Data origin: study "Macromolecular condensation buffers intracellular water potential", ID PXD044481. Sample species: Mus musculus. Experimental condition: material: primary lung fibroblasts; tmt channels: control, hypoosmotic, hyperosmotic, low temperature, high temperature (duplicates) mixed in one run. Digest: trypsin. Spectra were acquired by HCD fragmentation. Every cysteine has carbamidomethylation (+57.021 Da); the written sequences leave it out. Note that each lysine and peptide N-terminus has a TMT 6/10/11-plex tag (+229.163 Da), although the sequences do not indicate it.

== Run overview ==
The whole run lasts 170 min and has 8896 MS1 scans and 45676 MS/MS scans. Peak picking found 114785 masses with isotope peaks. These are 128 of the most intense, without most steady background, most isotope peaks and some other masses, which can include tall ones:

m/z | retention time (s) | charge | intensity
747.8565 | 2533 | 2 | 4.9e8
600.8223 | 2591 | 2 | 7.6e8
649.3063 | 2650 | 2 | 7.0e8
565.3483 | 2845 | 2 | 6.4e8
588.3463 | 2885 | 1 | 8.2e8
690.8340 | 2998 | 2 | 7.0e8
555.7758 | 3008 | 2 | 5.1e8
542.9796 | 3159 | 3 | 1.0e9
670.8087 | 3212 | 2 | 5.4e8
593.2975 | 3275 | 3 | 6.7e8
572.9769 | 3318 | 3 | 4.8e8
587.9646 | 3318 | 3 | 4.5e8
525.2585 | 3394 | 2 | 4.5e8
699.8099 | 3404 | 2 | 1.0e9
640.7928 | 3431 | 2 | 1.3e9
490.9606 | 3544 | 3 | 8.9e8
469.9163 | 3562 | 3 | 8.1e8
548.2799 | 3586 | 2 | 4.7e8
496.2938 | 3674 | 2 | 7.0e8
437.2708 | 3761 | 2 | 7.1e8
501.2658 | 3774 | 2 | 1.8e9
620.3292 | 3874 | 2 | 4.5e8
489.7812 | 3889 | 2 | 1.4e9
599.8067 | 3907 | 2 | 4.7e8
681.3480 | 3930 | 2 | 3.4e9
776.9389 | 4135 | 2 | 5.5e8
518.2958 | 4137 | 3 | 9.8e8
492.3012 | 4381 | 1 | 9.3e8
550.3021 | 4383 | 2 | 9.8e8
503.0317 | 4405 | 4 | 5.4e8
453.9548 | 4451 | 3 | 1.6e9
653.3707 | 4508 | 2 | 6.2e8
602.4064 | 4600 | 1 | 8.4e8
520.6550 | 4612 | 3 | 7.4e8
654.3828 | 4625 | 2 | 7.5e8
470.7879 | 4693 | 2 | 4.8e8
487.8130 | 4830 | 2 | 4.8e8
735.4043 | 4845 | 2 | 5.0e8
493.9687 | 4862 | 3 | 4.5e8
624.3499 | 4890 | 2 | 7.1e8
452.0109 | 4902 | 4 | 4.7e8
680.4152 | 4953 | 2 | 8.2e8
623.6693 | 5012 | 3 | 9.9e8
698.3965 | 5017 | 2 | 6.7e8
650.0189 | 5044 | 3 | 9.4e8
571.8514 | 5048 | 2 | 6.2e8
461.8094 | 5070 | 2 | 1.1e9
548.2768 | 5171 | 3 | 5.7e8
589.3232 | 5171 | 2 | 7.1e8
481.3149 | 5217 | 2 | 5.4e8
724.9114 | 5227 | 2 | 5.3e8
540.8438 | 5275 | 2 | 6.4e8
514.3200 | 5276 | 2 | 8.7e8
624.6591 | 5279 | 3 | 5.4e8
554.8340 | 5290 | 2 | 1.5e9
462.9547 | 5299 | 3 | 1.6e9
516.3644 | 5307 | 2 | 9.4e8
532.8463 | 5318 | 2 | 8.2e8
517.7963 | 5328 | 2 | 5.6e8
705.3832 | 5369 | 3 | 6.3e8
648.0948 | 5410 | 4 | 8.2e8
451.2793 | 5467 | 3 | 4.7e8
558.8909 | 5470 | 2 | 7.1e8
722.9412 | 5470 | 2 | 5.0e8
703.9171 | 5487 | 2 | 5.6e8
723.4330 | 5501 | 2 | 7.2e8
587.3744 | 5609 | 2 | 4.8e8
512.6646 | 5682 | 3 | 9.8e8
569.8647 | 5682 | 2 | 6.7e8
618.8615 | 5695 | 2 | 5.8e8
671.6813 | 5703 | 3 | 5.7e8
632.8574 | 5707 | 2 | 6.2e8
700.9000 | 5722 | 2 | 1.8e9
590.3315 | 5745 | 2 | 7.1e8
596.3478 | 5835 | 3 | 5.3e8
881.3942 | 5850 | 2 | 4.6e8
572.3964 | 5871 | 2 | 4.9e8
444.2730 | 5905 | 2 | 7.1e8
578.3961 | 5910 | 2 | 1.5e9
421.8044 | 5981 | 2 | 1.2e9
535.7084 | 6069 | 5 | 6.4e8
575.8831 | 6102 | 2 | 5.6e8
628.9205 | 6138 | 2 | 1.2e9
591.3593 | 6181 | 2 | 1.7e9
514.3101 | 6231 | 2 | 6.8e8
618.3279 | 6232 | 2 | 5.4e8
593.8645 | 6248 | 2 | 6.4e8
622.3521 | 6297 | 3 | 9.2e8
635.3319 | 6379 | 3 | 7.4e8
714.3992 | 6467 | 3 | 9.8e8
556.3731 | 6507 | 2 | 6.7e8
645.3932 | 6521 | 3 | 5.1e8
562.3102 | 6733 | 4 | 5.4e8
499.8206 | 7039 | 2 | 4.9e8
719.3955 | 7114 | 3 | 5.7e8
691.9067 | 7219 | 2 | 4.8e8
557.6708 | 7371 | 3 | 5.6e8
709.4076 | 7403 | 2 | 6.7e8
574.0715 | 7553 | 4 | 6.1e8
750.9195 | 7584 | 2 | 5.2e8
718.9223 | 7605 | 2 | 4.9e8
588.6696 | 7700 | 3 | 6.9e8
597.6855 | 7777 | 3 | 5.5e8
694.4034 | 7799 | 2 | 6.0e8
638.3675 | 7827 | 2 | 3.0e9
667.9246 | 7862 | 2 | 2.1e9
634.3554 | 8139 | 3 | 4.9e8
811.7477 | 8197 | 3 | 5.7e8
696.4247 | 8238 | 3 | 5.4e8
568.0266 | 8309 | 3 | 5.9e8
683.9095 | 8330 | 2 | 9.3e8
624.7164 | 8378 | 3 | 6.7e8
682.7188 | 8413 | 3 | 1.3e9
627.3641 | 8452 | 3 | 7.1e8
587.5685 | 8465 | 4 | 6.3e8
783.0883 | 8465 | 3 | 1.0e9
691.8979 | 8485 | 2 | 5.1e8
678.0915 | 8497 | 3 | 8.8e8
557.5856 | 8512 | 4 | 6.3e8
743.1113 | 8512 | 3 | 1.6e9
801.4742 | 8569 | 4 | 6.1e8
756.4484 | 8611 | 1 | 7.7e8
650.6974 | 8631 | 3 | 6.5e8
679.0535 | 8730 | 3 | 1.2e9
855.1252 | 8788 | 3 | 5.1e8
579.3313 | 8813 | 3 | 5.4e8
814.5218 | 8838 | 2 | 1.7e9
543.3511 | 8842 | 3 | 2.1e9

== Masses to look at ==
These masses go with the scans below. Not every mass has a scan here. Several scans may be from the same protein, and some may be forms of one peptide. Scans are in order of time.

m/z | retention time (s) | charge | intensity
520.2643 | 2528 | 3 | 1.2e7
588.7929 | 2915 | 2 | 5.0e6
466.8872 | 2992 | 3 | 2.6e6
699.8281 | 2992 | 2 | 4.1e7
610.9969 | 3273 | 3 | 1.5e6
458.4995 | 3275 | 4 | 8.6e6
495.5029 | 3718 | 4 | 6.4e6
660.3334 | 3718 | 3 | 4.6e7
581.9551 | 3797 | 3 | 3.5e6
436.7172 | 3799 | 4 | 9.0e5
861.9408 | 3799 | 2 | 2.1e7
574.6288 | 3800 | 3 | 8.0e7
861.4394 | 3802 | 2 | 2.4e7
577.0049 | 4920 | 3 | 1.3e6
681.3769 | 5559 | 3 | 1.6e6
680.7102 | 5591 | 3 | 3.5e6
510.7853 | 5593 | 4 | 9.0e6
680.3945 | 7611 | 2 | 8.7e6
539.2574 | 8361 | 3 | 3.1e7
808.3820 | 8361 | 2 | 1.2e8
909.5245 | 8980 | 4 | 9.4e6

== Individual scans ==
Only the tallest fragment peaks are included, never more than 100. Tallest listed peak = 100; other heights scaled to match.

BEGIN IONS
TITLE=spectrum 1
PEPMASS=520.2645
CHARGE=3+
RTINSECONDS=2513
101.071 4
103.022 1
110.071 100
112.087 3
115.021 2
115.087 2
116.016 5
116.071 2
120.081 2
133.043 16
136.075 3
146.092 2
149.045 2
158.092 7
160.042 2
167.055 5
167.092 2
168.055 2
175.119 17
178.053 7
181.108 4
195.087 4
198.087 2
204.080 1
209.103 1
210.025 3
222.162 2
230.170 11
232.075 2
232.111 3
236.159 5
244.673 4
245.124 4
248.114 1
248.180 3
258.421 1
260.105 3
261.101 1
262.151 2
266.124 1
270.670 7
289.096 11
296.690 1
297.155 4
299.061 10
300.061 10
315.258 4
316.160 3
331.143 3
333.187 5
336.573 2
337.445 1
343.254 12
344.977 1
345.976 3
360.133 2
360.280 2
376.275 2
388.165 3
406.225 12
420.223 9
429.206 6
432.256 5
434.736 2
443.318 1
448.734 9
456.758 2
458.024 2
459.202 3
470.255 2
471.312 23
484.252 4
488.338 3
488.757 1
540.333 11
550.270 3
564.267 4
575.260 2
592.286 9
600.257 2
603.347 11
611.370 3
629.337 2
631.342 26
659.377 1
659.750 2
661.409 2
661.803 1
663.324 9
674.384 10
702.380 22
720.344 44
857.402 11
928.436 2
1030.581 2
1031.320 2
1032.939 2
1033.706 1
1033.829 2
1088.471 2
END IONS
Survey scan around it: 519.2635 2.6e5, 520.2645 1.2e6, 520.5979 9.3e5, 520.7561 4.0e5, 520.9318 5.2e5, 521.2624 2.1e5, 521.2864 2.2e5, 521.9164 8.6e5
Peak assignments:
m/z 175.119: y1+
m/z 262.151: y2+
m/z 333.187: y3+
m/z 432.256: y4+
m/z 592.286: y5+
m/z 663.324: y6+
m/z 720.344: y7+
m/z 857.402: y8+
m/z 429.206: y8++
m/z 928.436: y9+
m/z 1088.471: y10+
m/z 343.254: b1+
m/z 471.312: b2+
m/z 631.342: b3+
m/z 702.380: b4+
m/z 420.223: b5++
m/z 448.734: b6++
m/z 484.252: b7++
m/z 564.267: b8++
m/z 158.092: y1-NH3+
m/z 245.124: y2-NH3+
m/z 316.160: y3-NH3+
m/z 575.260: y5-NH3+
m/z 600.257: y11-NH3++
m/z 315.258: a1+
m/z 443.318: a2+
m/z 603.347: a3+
m/z 674.384: a4+
m/z 167.092: internal HG-CO
m/z 181.108: internal AH-CO
m/z 195.087: internal HG
m/z 204.080: internal CA-CO
m/z 209.103: internal AH
m/z 232.075: internal CA
m/z 232.111: internal CV-CO
m/z 260.105: internal CV
m/z 261.101: internal QC-CO
m/z 266.124: internal AHG
m/z 289.096: internal QC
m/z 331.143: internal ACV
m/z 360.133: internal QCA
m/z 388.165: internal GACV
m/z 101.071: Imm-Q
m/z 110.071: Imm-H
m/z 112.087: Imm-R-NH3
m/z 133.043: Imm-C(cam)
m/z 230.170: whole tag
Candidates, best first:
  IQCAHGACVASR | 99%

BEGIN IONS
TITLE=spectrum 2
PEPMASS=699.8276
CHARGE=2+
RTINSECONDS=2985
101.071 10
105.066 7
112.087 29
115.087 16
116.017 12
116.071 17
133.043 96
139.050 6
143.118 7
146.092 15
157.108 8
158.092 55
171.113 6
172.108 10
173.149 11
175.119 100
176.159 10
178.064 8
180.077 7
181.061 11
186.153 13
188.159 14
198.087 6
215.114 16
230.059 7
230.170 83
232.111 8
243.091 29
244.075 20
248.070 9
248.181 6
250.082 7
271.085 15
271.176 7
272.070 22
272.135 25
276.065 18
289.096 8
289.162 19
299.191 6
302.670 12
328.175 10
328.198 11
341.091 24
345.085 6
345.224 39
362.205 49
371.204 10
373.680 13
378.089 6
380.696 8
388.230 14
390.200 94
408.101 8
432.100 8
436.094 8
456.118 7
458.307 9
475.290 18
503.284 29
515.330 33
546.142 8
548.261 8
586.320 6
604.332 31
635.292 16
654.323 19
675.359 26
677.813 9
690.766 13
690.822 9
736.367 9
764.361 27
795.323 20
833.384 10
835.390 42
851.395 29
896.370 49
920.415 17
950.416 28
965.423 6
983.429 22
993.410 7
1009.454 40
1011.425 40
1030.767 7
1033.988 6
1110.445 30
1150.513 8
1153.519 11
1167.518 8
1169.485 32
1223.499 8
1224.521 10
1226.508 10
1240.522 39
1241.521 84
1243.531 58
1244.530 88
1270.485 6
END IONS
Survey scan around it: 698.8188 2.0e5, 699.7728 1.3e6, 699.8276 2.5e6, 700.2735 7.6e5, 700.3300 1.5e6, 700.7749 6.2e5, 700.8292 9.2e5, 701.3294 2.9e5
Peak assignments:
m/z 175.119: y1+
m/z 289.162: y3+
m/z 388.230: y4+
m/z 548.261: y5+
m/z 635.292: y6+
m/z 795.323: y7+
m/z 896.370: y8+
m/z 1009.454: y9+
m/z 390.200: b1+
m/z 503.284: b2+
m/z 604.332: b3+
m/z 764.361: b4+
m/z 851.395: b5+
m/z 1011.425: b6+
m/z 1167.518: b8+
m/z 157.108: y1-H2O+
m/z 158.092: y1-NH3+
m/z 215.114: y2-NH3+
m/z 272.135: y3-NH3+
m/z 371.204: y4-NH3+
m/z 586.320: b3-H2O+
m/z 833.384: b5-H2O+
m/z 993.410: b6-H2O+
m/z 362.205: a1+
m/z 475.290: a2+
m/z 736.367: a4+
m/z 983.429: a6+
m/z 690.822: parent-H2O++
m/z 408.101: internal CSC
m/z 112.087: Imm-R-NH3
m/z 133.043: Imm-C(cam)
m/z 230.170: whole tag
Candidates, best first:
  CITCSCVGGR | 99%

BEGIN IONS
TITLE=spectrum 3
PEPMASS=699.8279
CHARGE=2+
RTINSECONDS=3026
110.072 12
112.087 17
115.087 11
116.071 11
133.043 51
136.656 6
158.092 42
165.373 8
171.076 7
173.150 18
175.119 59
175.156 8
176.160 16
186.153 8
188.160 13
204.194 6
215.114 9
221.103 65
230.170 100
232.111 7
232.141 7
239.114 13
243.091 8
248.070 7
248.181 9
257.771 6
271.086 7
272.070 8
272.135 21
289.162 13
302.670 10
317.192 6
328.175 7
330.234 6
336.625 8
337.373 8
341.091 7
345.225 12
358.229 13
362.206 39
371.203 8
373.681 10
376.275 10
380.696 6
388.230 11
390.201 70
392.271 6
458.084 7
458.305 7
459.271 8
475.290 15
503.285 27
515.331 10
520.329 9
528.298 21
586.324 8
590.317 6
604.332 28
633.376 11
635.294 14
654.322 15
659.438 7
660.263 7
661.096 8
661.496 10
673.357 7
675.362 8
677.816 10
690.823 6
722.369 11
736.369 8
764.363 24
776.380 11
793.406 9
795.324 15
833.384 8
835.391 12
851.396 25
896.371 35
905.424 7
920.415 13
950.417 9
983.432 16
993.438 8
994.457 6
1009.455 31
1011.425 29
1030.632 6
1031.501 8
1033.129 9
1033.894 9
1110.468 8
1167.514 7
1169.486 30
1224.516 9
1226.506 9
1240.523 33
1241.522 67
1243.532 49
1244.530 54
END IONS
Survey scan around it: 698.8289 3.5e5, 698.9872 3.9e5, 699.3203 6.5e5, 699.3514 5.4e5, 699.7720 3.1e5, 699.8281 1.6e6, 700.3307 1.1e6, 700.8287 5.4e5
Same precursor as scan 2. Recurring here: that scan's b8+, y1+, y3+, y4+, y6+, y7+, y8+ and y9+.
Peak assignments:
m/z 175.119: y1+
m/z 232.141: y2+
m/z 289.162: y3+
m/z 388.230: y4+
m/z 635.294: y6+
m/z 795.324: y7+
m/z 896.371: y8+
m/z 1009.455: y9+
m/z 390.201: b1+
m/z 503.285: b2+
m/z 604.332: b3+
m/z 764.363: b4+
m/z 851.396: b5+
m/z 1011.425: b6+
m/z 1167.514: b8+
m/z 158.092: y1-NH3+
m/z 215.114: y2-NH3+
m/z 272.135: y3-NH3+
m/z 371.203: y4-NH3+
m/z 586.324: b3-H2O+
m/z 833.384: b5-H2O+
m/z 362.206: a1+
m/z 475.290: a2+
m/z 736.369: a4+
m/z 983.432: a6+
m/z 690.823: parent-H2O++
m/z 112.087: Imm-R-NH3
m/z 133.043: Imm-C(cam)
m/z 230.170: whole tag
Candidates, best first:
  CITCSCVGGR | 99%

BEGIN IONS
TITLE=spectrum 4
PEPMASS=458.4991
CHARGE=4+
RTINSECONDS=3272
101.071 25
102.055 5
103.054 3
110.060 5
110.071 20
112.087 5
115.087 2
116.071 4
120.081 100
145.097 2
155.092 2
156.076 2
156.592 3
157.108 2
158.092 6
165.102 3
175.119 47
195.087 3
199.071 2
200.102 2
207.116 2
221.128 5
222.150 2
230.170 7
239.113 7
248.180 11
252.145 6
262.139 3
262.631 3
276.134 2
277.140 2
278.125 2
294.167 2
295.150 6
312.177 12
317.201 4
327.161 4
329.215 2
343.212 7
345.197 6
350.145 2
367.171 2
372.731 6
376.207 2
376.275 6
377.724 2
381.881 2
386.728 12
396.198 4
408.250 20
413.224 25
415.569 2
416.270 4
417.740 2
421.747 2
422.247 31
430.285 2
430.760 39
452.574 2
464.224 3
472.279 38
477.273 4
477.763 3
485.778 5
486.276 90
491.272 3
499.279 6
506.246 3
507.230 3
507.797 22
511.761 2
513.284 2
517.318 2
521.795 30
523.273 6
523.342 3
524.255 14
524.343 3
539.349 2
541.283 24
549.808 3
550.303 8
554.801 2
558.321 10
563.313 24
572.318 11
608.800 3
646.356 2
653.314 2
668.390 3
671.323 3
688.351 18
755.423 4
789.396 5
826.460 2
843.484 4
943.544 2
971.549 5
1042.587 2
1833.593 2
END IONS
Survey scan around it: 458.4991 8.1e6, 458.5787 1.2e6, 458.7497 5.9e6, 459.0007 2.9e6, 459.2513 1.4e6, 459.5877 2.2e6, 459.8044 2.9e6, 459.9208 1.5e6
Peak assignments:
m/z 175.119: y1+
m/z 312.177: y2+
m/z 156.592: y2++
m/z 413.224: y3+
m/z 207.116: y3++
m/z 541.283: y4+
m/z 688.351: y5+
m/z 789.396: y6+
m/z 222.150: b2++
m/z 343.212: b4++
m/z 386.728: b5++
m/z 843.484: b6+
m/z 422.247: b6++
m/z 971.549: b7+
m/z 486.276: b7++
m/z 1042.587: b8+
m/z 521.795: b8++
m/z 572.318: b9++
m/z 157.108: y1-H2O+
m/z 158.092: y1-NH3+
m/z 294.167: y2-H2O+
m/z 295.150: y2-NH3+
m/z 396.198: y3-NH3+
m/z 523.273: y4-H2O+
m/z 524.255: y4-NH3+
m/z 262.139: y4-H2O++
m/z 262.631: y4-NH3++
m/z 671.323: y5-NH3+
m/z 539.349: b3-NH3+
m/z 668.390: b4-NH3+
m/z 755.423: b5-NH3+
m/z 377.724: b5-H2O++
m/z 826.460: b6-NH3+
m/z 477.273: b7-H2O++
m/z 477.763: b7-NH3++
m/z 513.284: b8-NH3++
m/z 563.313: b9-H2O++
m/z 943.544: a7+
m/z 200.102: internal AQ
m/z 239.113: internal TH
m/z 276.134: internal FQ
m/z 367.171: internal QTH
m/z 101.071: Imm-Q
m/z 102.055: Imm-E
m/z 110.071: Imm-H
m/z 112.087: Imm-R-NH3
m/z 120.081: Imm-F
m/z 230.170: whole tag
Candidates, best first:
  GRLESAQATFQTHR | 99%

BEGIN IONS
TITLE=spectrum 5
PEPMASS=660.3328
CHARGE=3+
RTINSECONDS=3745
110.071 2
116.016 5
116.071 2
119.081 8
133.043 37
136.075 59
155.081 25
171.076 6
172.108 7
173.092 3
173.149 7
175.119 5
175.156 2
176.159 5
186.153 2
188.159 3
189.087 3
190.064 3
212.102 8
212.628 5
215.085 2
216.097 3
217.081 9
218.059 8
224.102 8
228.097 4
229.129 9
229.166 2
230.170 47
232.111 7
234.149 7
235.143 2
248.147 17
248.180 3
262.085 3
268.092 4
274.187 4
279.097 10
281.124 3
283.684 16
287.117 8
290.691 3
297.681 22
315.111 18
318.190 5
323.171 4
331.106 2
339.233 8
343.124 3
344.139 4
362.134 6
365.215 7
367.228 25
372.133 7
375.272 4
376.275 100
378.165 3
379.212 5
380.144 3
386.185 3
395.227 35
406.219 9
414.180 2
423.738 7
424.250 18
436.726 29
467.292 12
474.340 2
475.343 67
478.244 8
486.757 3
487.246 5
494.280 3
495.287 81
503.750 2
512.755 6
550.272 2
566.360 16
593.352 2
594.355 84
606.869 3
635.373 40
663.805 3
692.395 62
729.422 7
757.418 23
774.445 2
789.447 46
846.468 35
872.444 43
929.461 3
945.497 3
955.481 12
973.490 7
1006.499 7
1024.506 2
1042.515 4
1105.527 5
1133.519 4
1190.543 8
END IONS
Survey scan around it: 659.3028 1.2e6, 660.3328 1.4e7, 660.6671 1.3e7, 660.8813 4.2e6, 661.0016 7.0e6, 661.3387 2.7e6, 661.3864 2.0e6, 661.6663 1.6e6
Peak assignments:
m/z 376.275: y1+
m/z 475.343: y2+
m/z 635.373: y3+
m/z 318.190: y3++
m/z 692.395: y4+
m/z 789.447: y5+
m/z 395.227: y5++
m/z 846.468: y6+
m/z 423.738: y6++
m/z 1006.499: y7+
m/z 503.750: y7++
m/z 367.228: b1+
m/z 424.250: b2+
m/z 212.628: b2++
m/z 495.287: b3+
m/z 248.147: b3++
m/z 594.355: b4+
m/z 297.681: b4++
m/z 757.418: b5+
m/z 379.212: b5++
m/z 872.444: b6+
m/z 436.726: b6++
m/z 973.490: b7+
m/z 487.246: b7++
m/z 1133.519: b8+
m/z 1190.543: b9+
m/z 955.481: b7-H2O+
m/z 478.244: b7-H2O++
m/z 663.805: b11-H2O++
m/z 339.233: a1+
m/z 467.292: a3+
m/z 566.360: a4+
m/z 729.422: a5+
m/z 945.497: a7+
m/z 1105.527: a8+
m/z 155.081: internal GP
m/z 189.087: internal DT-CO
m/z 190.064: internal CG-CO
m/z 212.102: internal GPG
m/z 217.081: internal DT
m/z 218.059: internal CG
m/z 262.085: internal TC
m/z 279.097: internal YD
m/z 315.111: internal CGP
m/z 362.134: internal YDT-H2O
m/z 372.133: internal CGPG
m/z 378.165: internal VYD
m/z 380.144: internal YDT
m/z 414.180: internal PGCV
m/z 110.071: Imm-H
m/z 133.043: Imm-C(cam)
m/z 136.075: Imm-Y
m/z 230.170: whole tag
Candidates, best first:
  HGAVYDTCGPGCVK | 99%

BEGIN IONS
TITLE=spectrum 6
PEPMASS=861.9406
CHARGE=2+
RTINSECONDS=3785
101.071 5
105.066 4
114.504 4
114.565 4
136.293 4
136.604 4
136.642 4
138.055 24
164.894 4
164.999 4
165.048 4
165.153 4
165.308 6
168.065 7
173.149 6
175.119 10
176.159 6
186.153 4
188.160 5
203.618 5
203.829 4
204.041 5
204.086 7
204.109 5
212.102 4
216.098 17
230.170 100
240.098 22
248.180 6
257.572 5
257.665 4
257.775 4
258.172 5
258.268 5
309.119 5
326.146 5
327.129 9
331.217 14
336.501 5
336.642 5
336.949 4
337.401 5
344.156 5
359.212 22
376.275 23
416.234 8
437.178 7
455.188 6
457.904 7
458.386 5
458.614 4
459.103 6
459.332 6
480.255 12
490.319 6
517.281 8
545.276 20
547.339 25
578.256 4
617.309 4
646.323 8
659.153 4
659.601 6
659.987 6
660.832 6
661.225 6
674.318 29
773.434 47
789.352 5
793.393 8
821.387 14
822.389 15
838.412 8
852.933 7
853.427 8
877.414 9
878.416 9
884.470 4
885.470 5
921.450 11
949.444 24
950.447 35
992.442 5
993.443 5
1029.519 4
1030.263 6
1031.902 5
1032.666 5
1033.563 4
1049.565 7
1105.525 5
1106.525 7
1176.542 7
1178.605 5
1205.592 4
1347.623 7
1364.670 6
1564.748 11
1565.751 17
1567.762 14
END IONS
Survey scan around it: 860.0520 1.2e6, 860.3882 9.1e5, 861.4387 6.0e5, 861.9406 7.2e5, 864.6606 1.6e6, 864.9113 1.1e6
Peak assignments:
m/z 376.275: y1+
m/z 490.319: y2+
m/z 547.339: y3+
m/z 773.434: y5+
m/z 359.212: b1+
m/z 416.234: b2+
m/z 545.276: b3+
m/z 674.318: b4+
m/z 821.387: b5+
m/z 949.444: b6+
m/z 884.470: y6-NH3+
m/z 331.217: a1+
m/z 517.281: a3+
m/z 646.323: a4+
m/z 793.393: a5+
m/z 921.450: a6+
m/z 852.933: parent-NH3++
m/z 101.071: Imm-Q
m/z 230.170: whole tag
m/z 822.389: b5+ isotope
m/z 885.470: y6-NH3+ isotope
m/z 950.447: b6+ isotope
Candidates, best first:
  EGEEFQPEGNK selected as M+1 | 99%

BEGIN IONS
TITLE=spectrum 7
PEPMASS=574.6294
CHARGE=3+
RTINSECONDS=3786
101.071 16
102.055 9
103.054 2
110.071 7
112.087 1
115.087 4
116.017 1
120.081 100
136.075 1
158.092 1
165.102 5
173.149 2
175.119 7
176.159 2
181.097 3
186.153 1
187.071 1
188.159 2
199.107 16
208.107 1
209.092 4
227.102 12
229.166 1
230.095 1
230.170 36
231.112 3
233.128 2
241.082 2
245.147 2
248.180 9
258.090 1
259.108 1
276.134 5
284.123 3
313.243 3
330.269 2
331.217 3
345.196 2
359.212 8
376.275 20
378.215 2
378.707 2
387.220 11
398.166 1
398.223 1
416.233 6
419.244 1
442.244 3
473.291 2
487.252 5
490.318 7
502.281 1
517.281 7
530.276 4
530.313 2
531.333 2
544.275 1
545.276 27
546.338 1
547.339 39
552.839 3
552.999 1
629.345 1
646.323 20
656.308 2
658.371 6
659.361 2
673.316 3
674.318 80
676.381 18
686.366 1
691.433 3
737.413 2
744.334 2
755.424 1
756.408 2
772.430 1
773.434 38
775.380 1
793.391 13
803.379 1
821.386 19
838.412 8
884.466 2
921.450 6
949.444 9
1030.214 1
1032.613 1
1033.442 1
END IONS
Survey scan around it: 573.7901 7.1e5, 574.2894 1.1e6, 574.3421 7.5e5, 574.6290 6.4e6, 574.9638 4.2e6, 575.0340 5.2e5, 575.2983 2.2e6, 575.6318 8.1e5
Peak assignments:
m/z 376.275: y1+
m/z 490.318: y2+
m/z 547.339: y3+
m/z 676.381: y4+
m/z 773.434: y5+
m/z 387.220: y5++
m/z 359.212: b1+
m/z 416.233: b2+
m/z 545.276: b3+
m/z 674.318: b4+
m/z 821.386: b5+
m/z 949.444: b6+
m/z 473.291: y2-NH3+
m/z 530.313: y3-NH3+
m/z 658.371: y4-H2O+
m/z 659.361: y4-NH3+
m/z 755.424: y5-H2O+
m/z 756.408: y5-NH3+
m/z 378.215: y5-H2O++
m/z 378.707: y5-NH3++
m/z 884.466: y6-NH3+
m/z 442.244: y6-H2O++
m/z 398.223: b2-H2O+
m/z 656.308: b4-H2O+
m/z 803.379: b5-H2O+
m/z 331.217: a1+
m/z 517.281: a3+
m/z 646.323: a4+
m/z 793.391: a5+
m/z 921.450: a6+
m/z 187.071: internal GE
m/z 199.107: internal PE-CO
m/z 209.092: internal PE-H2O
m/z 227.102: internal PE
m/z 276.134: internal FQ
m/z 284.123: internal PEG
m/z 398.166: internal PEGN
m/z 101.071: Imm-Q
m/z 102.055: Imm-E
m/z 120.081: Imm-F
m/z 230.170: whole tag
Candidates, best first:
  EGEEFQPEGNK | 99%

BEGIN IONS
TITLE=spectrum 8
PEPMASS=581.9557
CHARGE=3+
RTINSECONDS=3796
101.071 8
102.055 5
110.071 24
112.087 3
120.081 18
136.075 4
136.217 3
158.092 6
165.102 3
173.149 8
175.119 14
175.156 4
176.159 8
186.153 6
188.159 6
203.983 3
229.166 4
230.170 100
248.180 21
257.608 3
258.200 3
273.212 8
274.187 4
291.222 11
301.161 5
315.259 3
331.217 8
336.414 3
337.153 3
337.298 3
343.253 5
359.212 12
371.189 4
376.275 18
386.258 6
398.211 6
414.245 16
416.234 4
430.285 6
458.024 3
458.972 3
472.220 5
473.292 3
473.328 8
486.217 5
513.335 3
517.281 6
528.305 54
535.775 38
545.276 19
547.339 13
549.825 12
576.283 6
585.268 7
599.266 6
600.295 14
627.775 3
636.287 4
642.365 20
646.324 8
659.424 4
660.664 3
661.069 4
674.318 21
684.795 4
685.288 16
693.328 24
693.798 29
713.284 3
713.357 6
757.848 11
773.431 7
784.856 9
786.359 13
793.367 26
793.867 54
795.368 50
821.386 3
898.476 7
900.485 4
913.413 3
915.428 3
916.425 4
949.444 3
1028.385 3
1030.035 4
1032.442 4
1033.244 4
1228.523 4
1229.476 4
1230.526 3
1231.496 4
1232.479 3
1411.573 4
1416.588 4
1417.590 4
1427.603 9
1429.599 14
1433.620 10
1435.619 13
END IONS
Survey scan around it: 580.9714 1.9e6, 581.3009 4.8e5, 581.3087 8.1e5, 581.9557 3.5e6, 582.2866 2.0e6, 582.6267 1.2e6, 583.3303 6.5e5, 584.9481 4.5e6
Compared with scan 7, the neutral mass is about 21.98 Da heavier. The peaks in common include that scan's b1+, b2+, b3+, b4+, b5+, b6+, y1+ and y3+. Shifted by that mass, divided by the ion's charge: that scan's y5++ to 398.211.
Peak assignments:
m/z 376.275: y1+
m/z 547.339: y3+
m/z 398.211: y5++
m/z 535.775: y7++
m/z 600.295: y8++
m/z 693.328: y10++
m/z 359.212: b1+
m/z 416.234: b2+
m/z 545.276: b3+
m/z 674.318: b4+
m/z 821.386: b5+
m/z 949.444: b6+
m/z 473.292: y2-NH3+
m/z 331.217: a1+
m/z 517.281: a3+
m/z 646.324: a4+
m/z 576.283: parent-NH3+++
m/z 101.071: Imm-Q
m/z 102.055: Imm-E
m/z 120.081: Imm-F
m/z 230.170: whole tag
Candidates, best first:
  EGEEFQPEGNK with a sodium ion in place of a proton (+21.982 Da) (unlocalised) | 90%

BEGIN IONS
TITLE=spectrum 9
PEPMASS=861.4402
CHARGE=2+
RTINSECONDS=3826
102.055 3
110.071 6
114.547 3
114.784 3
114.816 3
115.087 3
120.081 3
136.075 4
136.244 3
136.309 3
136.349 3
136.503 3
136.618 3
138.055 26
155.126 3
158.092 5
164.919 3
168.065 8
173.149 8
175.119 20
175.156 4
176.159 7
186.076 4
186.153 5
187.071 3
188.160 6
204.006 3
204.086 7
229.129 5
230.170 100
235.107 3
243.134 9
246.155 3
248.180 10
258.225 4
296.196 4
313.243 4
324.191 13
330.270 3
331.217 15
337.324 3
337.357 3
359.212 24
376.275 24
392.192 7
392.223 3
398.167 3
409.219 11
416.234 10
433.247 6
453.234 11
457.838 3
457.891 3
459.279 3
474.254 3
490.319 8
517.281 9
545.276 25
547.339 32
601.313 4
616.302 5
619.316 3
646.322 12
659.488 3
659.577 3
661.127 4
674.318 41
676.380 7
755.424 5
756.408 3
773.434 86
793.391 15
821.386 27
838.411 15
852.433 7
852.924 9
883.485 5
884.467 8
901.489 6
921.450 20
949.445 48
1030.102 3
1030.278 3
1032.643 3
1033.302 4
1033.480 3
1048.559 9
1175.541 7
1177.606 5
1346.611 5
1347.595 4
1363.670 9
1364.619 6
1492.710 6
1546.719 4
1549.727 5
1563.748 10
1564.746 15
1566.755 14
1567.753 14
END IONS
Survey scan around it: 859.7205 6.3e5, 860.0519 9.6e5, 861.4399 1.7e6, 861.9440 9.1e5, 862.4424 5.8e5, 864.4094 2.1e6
The same neutral mass as scan 7, at another charge. The peaks in common include that scan's b4+, b5+, b6+, y1+, y2+, y3+, y4+ and y5+.
Peak assignments:
m/z 376.275: y1+
m/z 490.319: y2+
m/z 547.339: y3+
m/z 676.380: y4+
m/z 773.434: y5+
m/z 901.489: y6+
m/z 1048.559: y7+
m/z 1177.606: y8+
m/z 1363.670: y10+
m/z 359.212: b1+
m/z 416.234: b2+
m/z 545.276: b3+
m/z 674.318: b4+
m/z 821.386: b5+
m/z 949.445: b6+
m/z 1175.541: b8+
m/z 1346.611: b10+
m/z 755.424: y5-H2O+
m/z 756.408: y5-NH3+
m/z 883.485: y6-H2O+
m/z 884.467: y6-NH3+
m/z 331.217: a1+
m/z 517.281: a3+
m/z 646.322: a4+
m/z 793.391: a5+
m/z 921.450: a6+
m/z 852.433: parent-H2O++
m/z 852.924: parent-NH3++
m/z 187.071: internal GE
m/z 398.167: internal PEGN
m/z 102.055: Imm-E
m/z 120.081: Imm-F
m/z 230.170: whole tag
Candidates, best first:
  EGEEFQPEGNK | 99%

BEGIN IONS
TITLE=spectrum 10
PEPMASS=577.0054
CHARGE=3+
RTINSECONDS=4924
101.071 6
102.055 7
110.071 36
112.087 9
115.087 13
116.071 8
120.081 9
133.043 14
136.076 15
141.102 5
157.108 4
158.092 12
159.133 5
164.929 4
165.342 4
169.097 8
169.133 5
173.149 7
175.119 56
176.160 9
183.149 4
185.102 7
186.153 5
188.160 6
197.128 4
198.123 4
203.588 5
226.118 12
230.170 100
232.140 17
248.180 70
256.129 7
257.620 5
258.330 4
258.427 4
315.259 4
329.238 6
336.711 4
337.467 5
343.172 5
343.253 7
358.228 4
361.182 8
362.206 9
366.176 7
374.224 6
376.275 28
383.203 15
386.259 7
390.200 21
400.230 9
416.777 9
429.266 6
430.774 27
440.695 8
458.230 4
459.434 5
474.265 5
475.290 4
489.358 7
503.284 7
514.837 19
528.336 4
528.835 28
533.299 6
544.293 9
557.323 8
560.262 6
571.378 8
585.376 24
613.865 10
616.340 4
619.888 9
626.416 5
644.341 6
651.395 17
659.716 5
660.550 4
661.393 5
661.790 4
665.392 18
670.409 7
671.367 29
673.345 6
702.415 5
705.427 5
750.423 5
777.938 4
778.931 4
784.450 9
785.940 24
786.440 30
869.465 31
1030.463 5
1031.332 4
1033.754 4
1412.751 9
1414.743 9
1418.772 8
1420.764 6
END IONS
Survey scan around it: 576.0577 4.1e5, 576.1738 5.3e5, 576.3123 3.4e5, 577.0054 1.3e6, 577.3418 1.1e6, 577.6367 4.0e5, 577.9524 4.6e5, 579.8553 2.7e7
Peak assignments:
m/z 175.119: y1+
m/z 400.230: y3+
m/z 560.262: y4+
m/z 673.345: y5+
m/z 869.465: y7+
m/z 613.865: y8++
m/z 670.409: y9++
m/z 390.200: b1+
m/z 503.284: b2+
m/z 430.774: b3++
m/z 528.835: b5++
m/z 585.376: b6++
m/z 665.392: b7++
m/z 157.108: y1-H2O+
m/z 158.092: y1-NH3+
m/z 383.203: y3-NH3+
m/z 362.206: a1+
m/z 475.290: a2+
m/z 101.071: Imm-Q
m/z 112.087: Imm-R-NH3
m/z 133.043: Imm-C(cam)
m/z 230.170: whole tag
Candidates, best first:
  CIKPVLCPQR | 99%

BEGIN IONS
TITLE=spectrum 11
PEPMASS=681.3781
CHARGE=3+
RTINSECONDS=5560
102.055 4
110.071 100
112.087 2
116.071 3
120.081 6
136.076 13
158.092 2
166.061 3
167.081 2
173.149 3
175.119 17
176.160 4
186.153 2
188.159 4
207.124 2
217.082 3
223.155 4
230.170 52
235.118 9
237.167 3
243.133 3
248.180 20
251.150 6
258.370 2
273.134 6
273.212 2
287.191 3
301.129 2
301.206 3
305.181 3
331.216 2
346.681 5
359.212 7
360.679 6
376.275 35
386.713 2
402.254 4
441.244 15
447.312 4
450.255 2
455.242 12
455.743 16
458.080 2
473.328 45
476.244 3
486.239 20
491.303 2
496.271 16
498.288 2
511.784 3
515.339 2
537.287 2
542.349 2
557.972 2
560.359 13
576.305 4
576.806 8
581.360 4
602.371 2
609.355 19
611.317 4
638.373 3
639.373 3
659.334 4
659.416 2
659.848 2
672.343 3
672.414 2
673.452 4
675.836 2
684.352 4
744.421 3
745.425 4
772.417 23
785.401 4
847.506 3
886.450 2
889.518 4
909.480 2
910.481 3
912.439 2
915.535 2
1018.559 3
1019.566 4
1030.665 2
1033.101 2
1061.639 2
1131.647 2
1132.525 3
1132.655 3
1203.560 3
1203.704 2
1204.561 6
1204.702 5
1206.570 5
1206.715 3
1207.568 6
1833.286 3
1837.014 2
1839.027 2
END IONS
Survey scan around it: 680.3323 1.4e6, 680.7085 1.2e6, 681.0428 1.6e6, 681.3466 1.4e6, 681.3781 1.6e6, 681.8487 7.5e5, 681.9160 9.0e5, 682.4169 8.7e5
Peak assignments:
m/z 376.275: y1+
m/z 473.328: y2+
m/z 237.167: y2++
m/z 560.359: y3+
m/z 889.518: y6+
m/z 1018.559: y7+
m/z 1131.647: y8+
m/z 359.212: b1+
m/z 496.271: b2+
m/z 609.355: b3+
m/z 305.181: b3++
m/z 772.417: b4+
m/z 386.713: b4++
m/z 909.480: b5+
m/z 455.242: b5++
m/z 511.784: b6++
m/z 576.305: b7++
m/z 542.349: y3-H2O+
m/z 331.216: a1+
m/z 581.360: a3+
m/z 744.421: a4+
m/z 217.082: internal ES
m/z 223.155: internal HL-CO
m/z 243.133: internal LE
m/z 251.150: internal HL
m/z 273.134: internal YH-CO
m/z 301.129: internal YH
m/z 102.055: Imm-E
m/z 110.071: Imm-H
m/z 136.076: Imm-Y
m/z 230.170: whole tag
m/z 455.743: b5++ isotope
m/z 576.806: b7++ isotope
m/z 745.425: a4+ isotope
m/z 910.481: b5+ isotope
m/z 1019.566: y7+ isotope
m/z 1132.655: y8+ isotope
Candidates, best first:
  EHLYHLESELSPK selected as M+2 | 99%

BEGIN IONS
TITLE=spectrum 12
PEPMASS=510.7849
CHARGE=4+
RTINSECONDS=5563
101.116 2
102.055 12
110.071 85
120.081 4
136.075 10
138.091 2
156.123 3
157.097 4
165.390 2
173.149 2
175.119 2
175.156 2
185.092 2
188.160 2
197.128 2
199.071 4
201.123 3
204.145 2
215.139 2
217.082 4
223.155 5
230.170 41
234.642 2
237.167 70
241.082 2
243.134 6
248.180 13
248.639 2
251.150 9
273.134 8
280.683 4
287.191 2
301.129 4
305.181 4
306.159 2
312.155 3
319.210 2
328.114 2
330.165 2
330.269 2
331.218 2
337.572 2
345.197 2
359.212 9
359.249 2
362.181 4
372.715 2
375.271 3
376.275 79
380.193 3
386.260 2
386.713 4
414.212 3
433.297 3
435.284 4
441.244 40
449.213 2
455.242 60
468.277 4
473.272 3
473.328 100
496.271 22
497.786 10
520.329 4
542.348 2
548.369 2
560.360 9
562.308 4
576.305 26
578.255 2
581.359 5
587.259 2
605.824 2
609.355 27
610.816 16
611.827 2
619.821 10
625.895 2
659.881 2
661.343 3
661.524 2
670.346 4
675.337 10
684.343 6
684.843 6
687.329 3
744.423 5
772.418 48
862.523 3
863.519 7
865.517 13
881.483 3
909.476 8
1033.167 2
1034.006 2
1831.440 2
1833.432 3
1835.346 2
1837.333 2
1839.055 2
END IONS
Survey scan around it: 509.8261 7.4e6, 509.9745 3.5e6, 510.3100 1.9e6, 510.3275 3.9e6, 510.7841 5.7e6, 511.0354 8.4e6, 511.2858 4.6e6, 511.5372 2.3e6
Peak assignments:
m/z 376.275: y1+
m/z 473.328: y2+
m/z 237.167: y2++
m/z 560.360: y3+
m/z 280.683: y3++
m/z 359.212: b1+
m/z 496.271: b2+
m/z 248.639: b2++
m/z 609.355: b3+
m/z 305.181: b3++
m/z 772.418: b4+
m/z 386.713: b4++
m/z 909.476: b5+
m/z 455.242: b5++
m/z 576.305: b7++
m/z 619.821: b8++
m/z 684.343: b9++
m/z 359.249: y1-NH3+
m/z 542.348: y3-H2O+
m/z 610.816: b8-H2O++
m/z 675.337: b9-H2O++
m/z 331.218: a1+
m/z 468.277: a2+
m/z 581.359: a3+
m/z 744.423: a4+
m/z 881.483: a5+
m/z 157.097: internal SP-CO
m/z 185.092: internal SP
m/z 199.071: internal ES-H2O
m/z 201.123: internal LS
m/z 215.139: internal LE-CO
m/z 217.082: internal ES
m/z 223.155: internal HL-CO
m/z 243.134: internal LE
m/z 251.150: internal HL
m/z 273.134: internal YH-CO
m/z 301.129: internal YH
m/z 312.155: internal LES-H2O
m/z 330.165: internal LES
m/z 362.181: internal HLE-H2O
m/z 380.193: internal HLE
m/z 414.212: internal HLY
m/z 102.055: Imm-E
m/z 110.071: Imm-H
m/z 136.075: Imm-Y
m/z 230.170: whole tag
m/z 684.843: b9++ isotope
Candidates, best first:
  EHLYHLESELSPK | 99%

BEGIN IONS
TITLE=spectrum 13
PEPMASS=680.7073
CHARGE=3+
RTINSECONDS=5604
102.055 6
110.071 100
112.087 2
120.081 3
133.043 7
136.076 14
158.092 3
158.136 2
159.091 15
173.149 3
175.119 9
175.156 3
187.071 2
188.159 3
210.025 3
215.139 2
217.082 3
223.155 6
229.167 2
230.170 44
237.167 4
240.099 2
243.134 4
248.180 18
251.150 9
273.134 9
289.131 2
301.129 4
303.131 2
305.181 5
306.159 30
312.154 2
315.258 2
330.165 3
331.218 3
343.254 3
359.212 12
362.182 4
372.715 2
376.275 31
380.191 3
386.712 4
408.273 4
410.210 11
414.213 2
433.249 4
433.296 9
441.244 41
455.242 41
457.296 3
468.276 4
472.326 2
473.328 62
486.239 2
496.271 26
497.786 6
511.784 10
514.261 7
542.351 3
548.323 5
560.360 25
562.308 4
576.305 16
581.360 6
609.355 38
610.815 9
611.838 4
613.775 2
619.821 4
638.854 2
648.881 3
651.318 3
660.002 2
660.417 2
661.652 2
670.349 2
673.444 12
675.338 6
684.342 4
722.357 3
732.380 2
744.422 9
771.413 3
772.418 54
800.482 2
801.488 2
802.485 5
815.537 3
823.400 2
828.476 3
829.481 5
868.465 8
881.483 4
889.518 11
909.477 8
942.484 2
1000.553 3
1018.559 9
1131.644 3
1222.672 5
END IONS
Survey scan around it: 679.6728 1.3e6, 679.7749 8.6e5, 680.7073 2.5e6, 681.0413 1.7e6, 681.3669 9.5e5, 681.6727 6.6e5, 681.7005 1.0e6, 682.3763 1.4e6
The same neutral mass as scan 12, at another charge. The peaks in common include that scan's b5++, b7++, b8++, b9++, y1+, y2+, y2++ and y3+.
Peak assignments:
m/z 376.275: y1+
m/z 473.328: y2+
m/z 237.167: y2++
m/z 560.360: y3+
m/z 673.444: y4+
m/z 802.485: y5+
m/z 889.518: y6+
m/z 1018.559: y7+
m/z 1131.644: y8+
m/z 359.212: b1+
m/z 496.271: b2+
m/z 609.355: b3+
m/z 305.181: b3++
m/z 772.418: b4+
m/z 386.712: b4++
m/z 909.477: b5+
m/z 455.242: b5++
m/z 511.784: b6++
m/z 576.305: b7++
m/z 619.821: b8++
m/z 684.342: b9++
m/z 542.351: y3-H2O+
m/z 1000.553: y7-H2O+
m/z 610.815: b8-H2O++
m/z 675.338: b9-H2O++
m/z 331.218: a1+
m/z 468.276: a2+
m/z 581.360: a3+
m/z 744.422: a4+
m/z 881.483: a5+
m/z 215.139: internal LE-CO
m/z 217.082: internal ES
m/z 223.155: internal HL-CO
m/z 243.134: internal LE
m/z 251.150: internal HL
m/z 273.134: internal YH-CO
m/z 301.129: internal YH
m/z 312.154: internal LES-H2O
m/z 330.165: internal LES
m/z 362.182: internal HLE-H2O
m/z 380.191: internal HLE
m/z 414.213: internal HLY
m/z 102.055: Imm-E
m/z 110.071: Imm-H
m/z 136.076: Imm-Y
m/z 230.170: whole tag
Candidates, best first:
  EHLYHLESELSPK | 99%

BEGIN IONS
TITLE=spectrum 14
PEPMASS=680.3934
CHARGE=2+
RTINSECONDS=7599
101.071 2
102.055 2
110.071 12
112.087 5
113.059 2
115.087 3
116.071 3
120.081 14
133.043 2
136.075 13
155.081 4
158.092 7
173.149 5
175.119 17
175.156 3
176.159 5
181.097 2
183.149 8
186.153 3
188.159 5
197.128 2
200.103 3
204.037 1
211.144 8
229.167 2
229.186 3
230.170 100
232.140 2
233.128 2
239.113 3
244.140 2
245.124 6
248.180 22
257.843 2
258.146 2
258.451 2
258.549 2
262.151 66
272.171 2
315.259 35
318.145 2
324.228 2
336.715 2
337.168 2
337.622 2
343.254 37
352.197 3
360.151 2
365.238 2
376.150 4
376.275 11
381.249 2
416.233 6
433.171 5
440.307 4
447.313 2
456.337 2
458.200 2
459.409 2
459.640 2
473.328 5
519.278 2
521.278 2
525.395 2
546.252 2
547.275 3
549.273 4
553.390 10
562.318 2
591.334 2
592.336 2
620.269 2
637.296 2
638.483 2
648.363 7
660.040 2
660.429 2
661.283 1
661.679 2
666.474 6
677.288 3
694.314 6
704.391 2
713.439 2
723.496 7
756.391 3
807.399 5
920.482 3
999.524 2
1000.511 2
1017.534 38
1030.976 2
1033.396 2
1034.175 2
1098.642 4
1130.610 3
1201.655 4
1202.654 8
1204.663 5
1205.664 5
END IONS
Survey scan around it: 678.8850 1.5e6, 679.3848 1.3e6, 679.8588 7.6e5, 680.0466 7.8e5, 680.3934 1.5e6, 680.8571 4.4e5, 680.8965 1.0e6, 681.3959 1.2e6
Peak assignments:
m/z 175.119: y1+
m/z 262.151: y2+
m/z 637.296: y5+
m/z 694.314: y6+
m/z 807.399: y7+
m/z 920.482: y8+
m/z 1017.534: y9+
m/z 343.254: b1+
m/z 440.307: b2+
m/z 553.390: b3+
m/z 666.474: b4+
m/z 723.496: b5+
m/z 1098.642: b8+
m/z 158.092: y1-NH3+
m/z 244.140: y2-H2O+
m/z 245.124: y2-NH3+
m/z 360.151: y3-NH3+
m/z 620.269: y5-NH3+
m/z 677.288: y6-NH3+
m/z 999.524: y9-H2O+
m/z 1000.511: y9-NH3+
m/z 315.259: a1+
m/z 525.395: a3+
m/z 638.483: a4+
m/z 155.081: internal GP
m/z 183.149: internal PL-CO
m/z 211.144: internal PL
m/z 318.145: internal GPY
m/z 324.228: internal PLL
m/z 376.150: internal PYD
m/z 381.249: internal PLLG
m/z 433.171: internal GPYD
m/z 112.087: Imm-R-NH3
m/z 136.075: Imm-Y
m/z 230.170: whole tag
Candidates, best first:
  LPLLGPYDSR | 99%

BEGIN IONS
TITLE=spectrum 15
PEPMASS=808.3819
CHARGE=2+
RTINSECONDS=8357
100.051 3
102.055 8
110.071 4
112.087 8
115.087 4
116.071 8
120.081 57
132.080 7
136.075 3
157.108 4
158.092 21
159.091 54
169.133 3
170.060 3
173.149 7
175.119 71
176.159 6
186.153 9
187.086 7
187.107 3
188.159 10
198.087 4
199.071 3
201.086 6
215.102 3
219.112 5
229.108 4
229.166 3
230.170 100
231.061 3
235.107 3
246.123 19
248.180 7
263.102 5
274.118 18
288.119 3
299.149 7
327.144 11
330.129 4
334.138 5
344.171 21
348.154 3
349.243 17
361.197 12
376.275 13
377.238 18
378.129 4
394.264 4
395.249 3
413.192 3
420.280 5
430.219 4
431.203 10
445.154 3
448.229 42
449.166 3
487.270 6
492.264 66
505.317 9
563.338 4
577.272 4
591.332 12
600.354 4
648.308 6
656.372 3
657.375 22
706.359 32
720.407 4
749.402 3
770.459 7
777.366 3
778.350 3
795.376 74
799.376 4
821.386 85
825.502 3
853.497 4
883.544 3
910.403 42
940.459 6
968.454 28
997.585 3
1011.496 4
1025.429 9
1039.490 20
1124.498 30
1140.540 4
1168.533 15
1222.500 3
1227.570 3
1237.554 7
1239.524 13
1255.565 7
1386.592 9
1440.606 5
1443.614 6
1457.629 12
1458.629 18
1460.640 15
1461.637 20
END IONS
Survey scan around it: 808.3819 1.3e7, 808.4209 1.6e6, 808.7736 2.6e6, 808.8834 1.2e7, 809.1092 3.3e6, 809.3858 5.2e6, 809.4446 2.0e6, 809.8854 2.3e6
Peak assignments:
m/z 175.119: y1+
m/z 361.197: y2+
m/z 448.229: y3+
m/z 577.272: y4+
m/z 648.308: y5+
m/z 795.376: y6+
m/z 910.403: y7+
m/z 1025.429: y8+
m/z 1124.498: y9+
m/z 1239.524: y10+
m/z 377.238: b1+
m/z 492.264: b2+
m/z 591.332: b3+
m/z 706.359: b4+
m/z 821.386: b5+
m/z 968.454: b6+
m/z 1039.490: b7+
m/z 1168.533: b8+
m/z 1255.565: b9+
m/z 157.108: y1-H2O+
m/z 158.092: y1-NH3+
m/z 344.171: y2-NH3+
m/z 430.219: y3-H2O+
m/z 431.203: y3-NH3+
m/z 777.366: y6-H2O+
m/z 778.350: y6-NH3+
m/z 1222.500: y10-NH3+
m/z 1237.554: b9-H2O+
m/z 349.243: a1+
m/z 563.338: a3+
m/z 940.459: a6+
m/z 1011.496: a7+
m/z 1140.540: a8+
m/z 1227.570: a9+
m/z 799.376: parent-H2O++
m/z 187.107: internal DV-CO
m/z 201.086: internal AE
m/z 215.102: internal DV
m/z 219.112: internal FA
m/z 231.061: internal DD
m/z 235.107: internal DF-CO
m/z 246.123: internal SW-CO
m/z 263.102: internal DF
m/z 274.118: internal SW
m/z 288.119: internal AES
m/z 330.129: internal DVD
m/z 334.138: internal DFA
m/z 348.154: internal FAE
m/z 378.129: internal DDF
m/z 445.154: internal DVDD
m/z 449.166: internal DDFA
m/z 102.055: Imm-E
m/z 112.087: Imm-R-NH3
m/z 120.081: Imm-F
m/z 159.091: Imm-W
m/z 230.170: whole tag
Candidates, best first:
  FDVDDFAESWR | 99%

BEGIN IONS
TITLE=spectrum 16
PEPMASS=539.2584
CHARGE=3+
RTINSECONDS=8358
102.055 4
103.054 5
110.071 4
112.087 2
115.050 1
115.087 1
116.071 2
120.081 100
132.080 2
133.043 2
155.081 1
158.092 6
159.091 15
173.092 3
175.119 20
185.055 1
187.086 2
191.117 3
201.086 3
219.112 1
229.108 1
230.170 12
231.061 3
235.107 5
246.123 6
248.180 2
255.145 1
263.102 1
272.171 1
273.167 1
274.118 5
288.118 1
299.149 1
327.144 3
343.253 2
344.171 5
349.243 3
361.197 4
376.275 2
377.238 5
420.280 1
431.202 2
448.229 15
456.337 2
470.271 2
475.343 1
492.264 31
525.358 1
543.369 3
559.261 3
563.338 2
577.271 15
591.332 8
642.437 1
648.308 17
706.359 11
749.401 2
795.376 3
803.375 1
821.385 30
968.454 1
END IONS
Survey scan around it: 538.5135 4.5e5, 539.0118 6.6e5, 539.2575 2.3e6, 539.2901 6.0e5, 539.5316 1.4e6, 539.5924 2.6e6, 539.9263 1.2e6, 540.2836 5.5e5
The same neutral mass as scan 15, at another charge and at about the same time. The peaks in common include scan 15's b5+, b6+, y1+, y2+, y3+, y4+, y5+ and y6+.
Peak assignments:
m/z 175.119: y1+
m/z 361.197: y2+
m/z 448.229: y3+
m/z 577.271: y4+
m/z 648.308: y5+
m/z 795.376: y6+
m/z 377.238: b1+
m/z 492.264: b2+
m/z 591.332: b3+
m/z 706.359: b4+
m/z 821.385: b5+
m/z 968.454: b6+
m/z 158.092: y1-NH3+
m/z 344.171: y2-NH3+
m/z 431.202: y3-NH3+
m/z 559.261: y4-H2O+
m/z 803.375: b5-H2O+
m/z 349.243: a1+
m/z 563.338: a3+
m/z 173.092: internal AE-CO
m/z 191.117: internal FA-CO
m/z 201.086: internal AE
m/z 219.112: internal FA
m/z 231.061: internal DD
m/z 235.107: internal DF-CO
m/z 246.123: internal SW-CO
m/z 263.102: internal DF
m/z 274.118: internal SW
m/z 288.118: internal AES
m/z 102.055: Imm-E
m/z 112.087: Imm-R-NH3
m/z 120.081: Imm-F
m/z 159.091: Imm-W
m/z 230.170: whole tag
Candidates, best first:
  FDVDDFAESWR | 99%

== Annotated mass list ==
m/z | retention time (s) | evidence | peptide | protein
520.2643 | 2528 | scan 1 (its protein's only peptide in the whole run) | IQCAHGACVASR | Fut11 (rests on one peptide)
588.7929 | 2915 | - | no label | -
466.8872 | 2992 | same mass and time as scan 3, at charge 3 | CITCSCVGGR | Bmper
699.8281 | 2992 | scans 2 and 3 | CITCSCVGGR | Bmper
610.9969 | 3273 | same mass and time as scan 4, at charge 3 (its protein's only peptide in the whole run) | GRLESAQATFQTHR | Arfip2 (rests on one peptide)
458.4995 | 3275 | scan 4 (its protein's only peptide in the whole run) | GRLESAQATFQTHR | Arfip2 (rests on one peptide)
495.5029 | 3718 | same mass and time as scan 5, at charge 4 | HGAVYDTCGPGCVK | Bmper
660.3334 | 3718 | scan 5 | HGAVYDTCGPGCVK | Bmper
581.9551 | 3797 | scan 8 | EGEEFQPEGNK with a sodium ion in place of a proton (+21.982 Da); the site is not settled | Bmper
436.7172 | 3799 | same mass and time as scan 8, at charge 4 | EGEEFQPEGNK with a sodium ion in place of a proton (+21.982 Da) (unlocalised) | Bmper
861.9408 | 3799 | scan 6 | EGEEFQPEGNK selected as M+1 | Bmper
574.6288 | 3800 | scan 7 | EGEEFQPEGNK | Bmper
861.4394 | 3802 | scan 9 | EGEEFQPEGNK | Bmper
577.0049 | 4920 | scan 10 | CIKPVLCPQR | Bmper
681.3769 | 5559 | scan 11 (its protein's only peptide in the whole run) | EHLYHLESELSPK selected as M+2 | Myg1 (rests on one peptide)
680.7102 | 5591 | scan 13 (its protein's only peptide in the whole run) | EHLYHLESELSPK | Myg1 (rests on one peptide)
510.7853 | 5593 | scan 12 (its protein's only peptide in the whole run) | EHLYHLESELSPK | Myg1 (rests on one peptide)
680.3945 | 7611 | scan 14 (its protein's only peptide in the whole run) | LPLLGPYDSR | Hdac5 (rests on one peptide)
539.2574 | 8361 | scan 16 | FDVDDFAESWR | Bmper
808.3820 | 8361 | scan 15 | FDVDDFAESWR | Bmper
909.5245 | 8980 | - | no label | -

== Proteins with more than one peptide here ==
- Scans 2, 3, 5, 6, 7, 8, 9, 10, 15 and 16: 5 peptides of BMP-binding endothelial regulator protein (Bmper, Q8CJ69). These scans cover residues 175-195, 517-527, 631-644 and 676-685 of its 685 residues.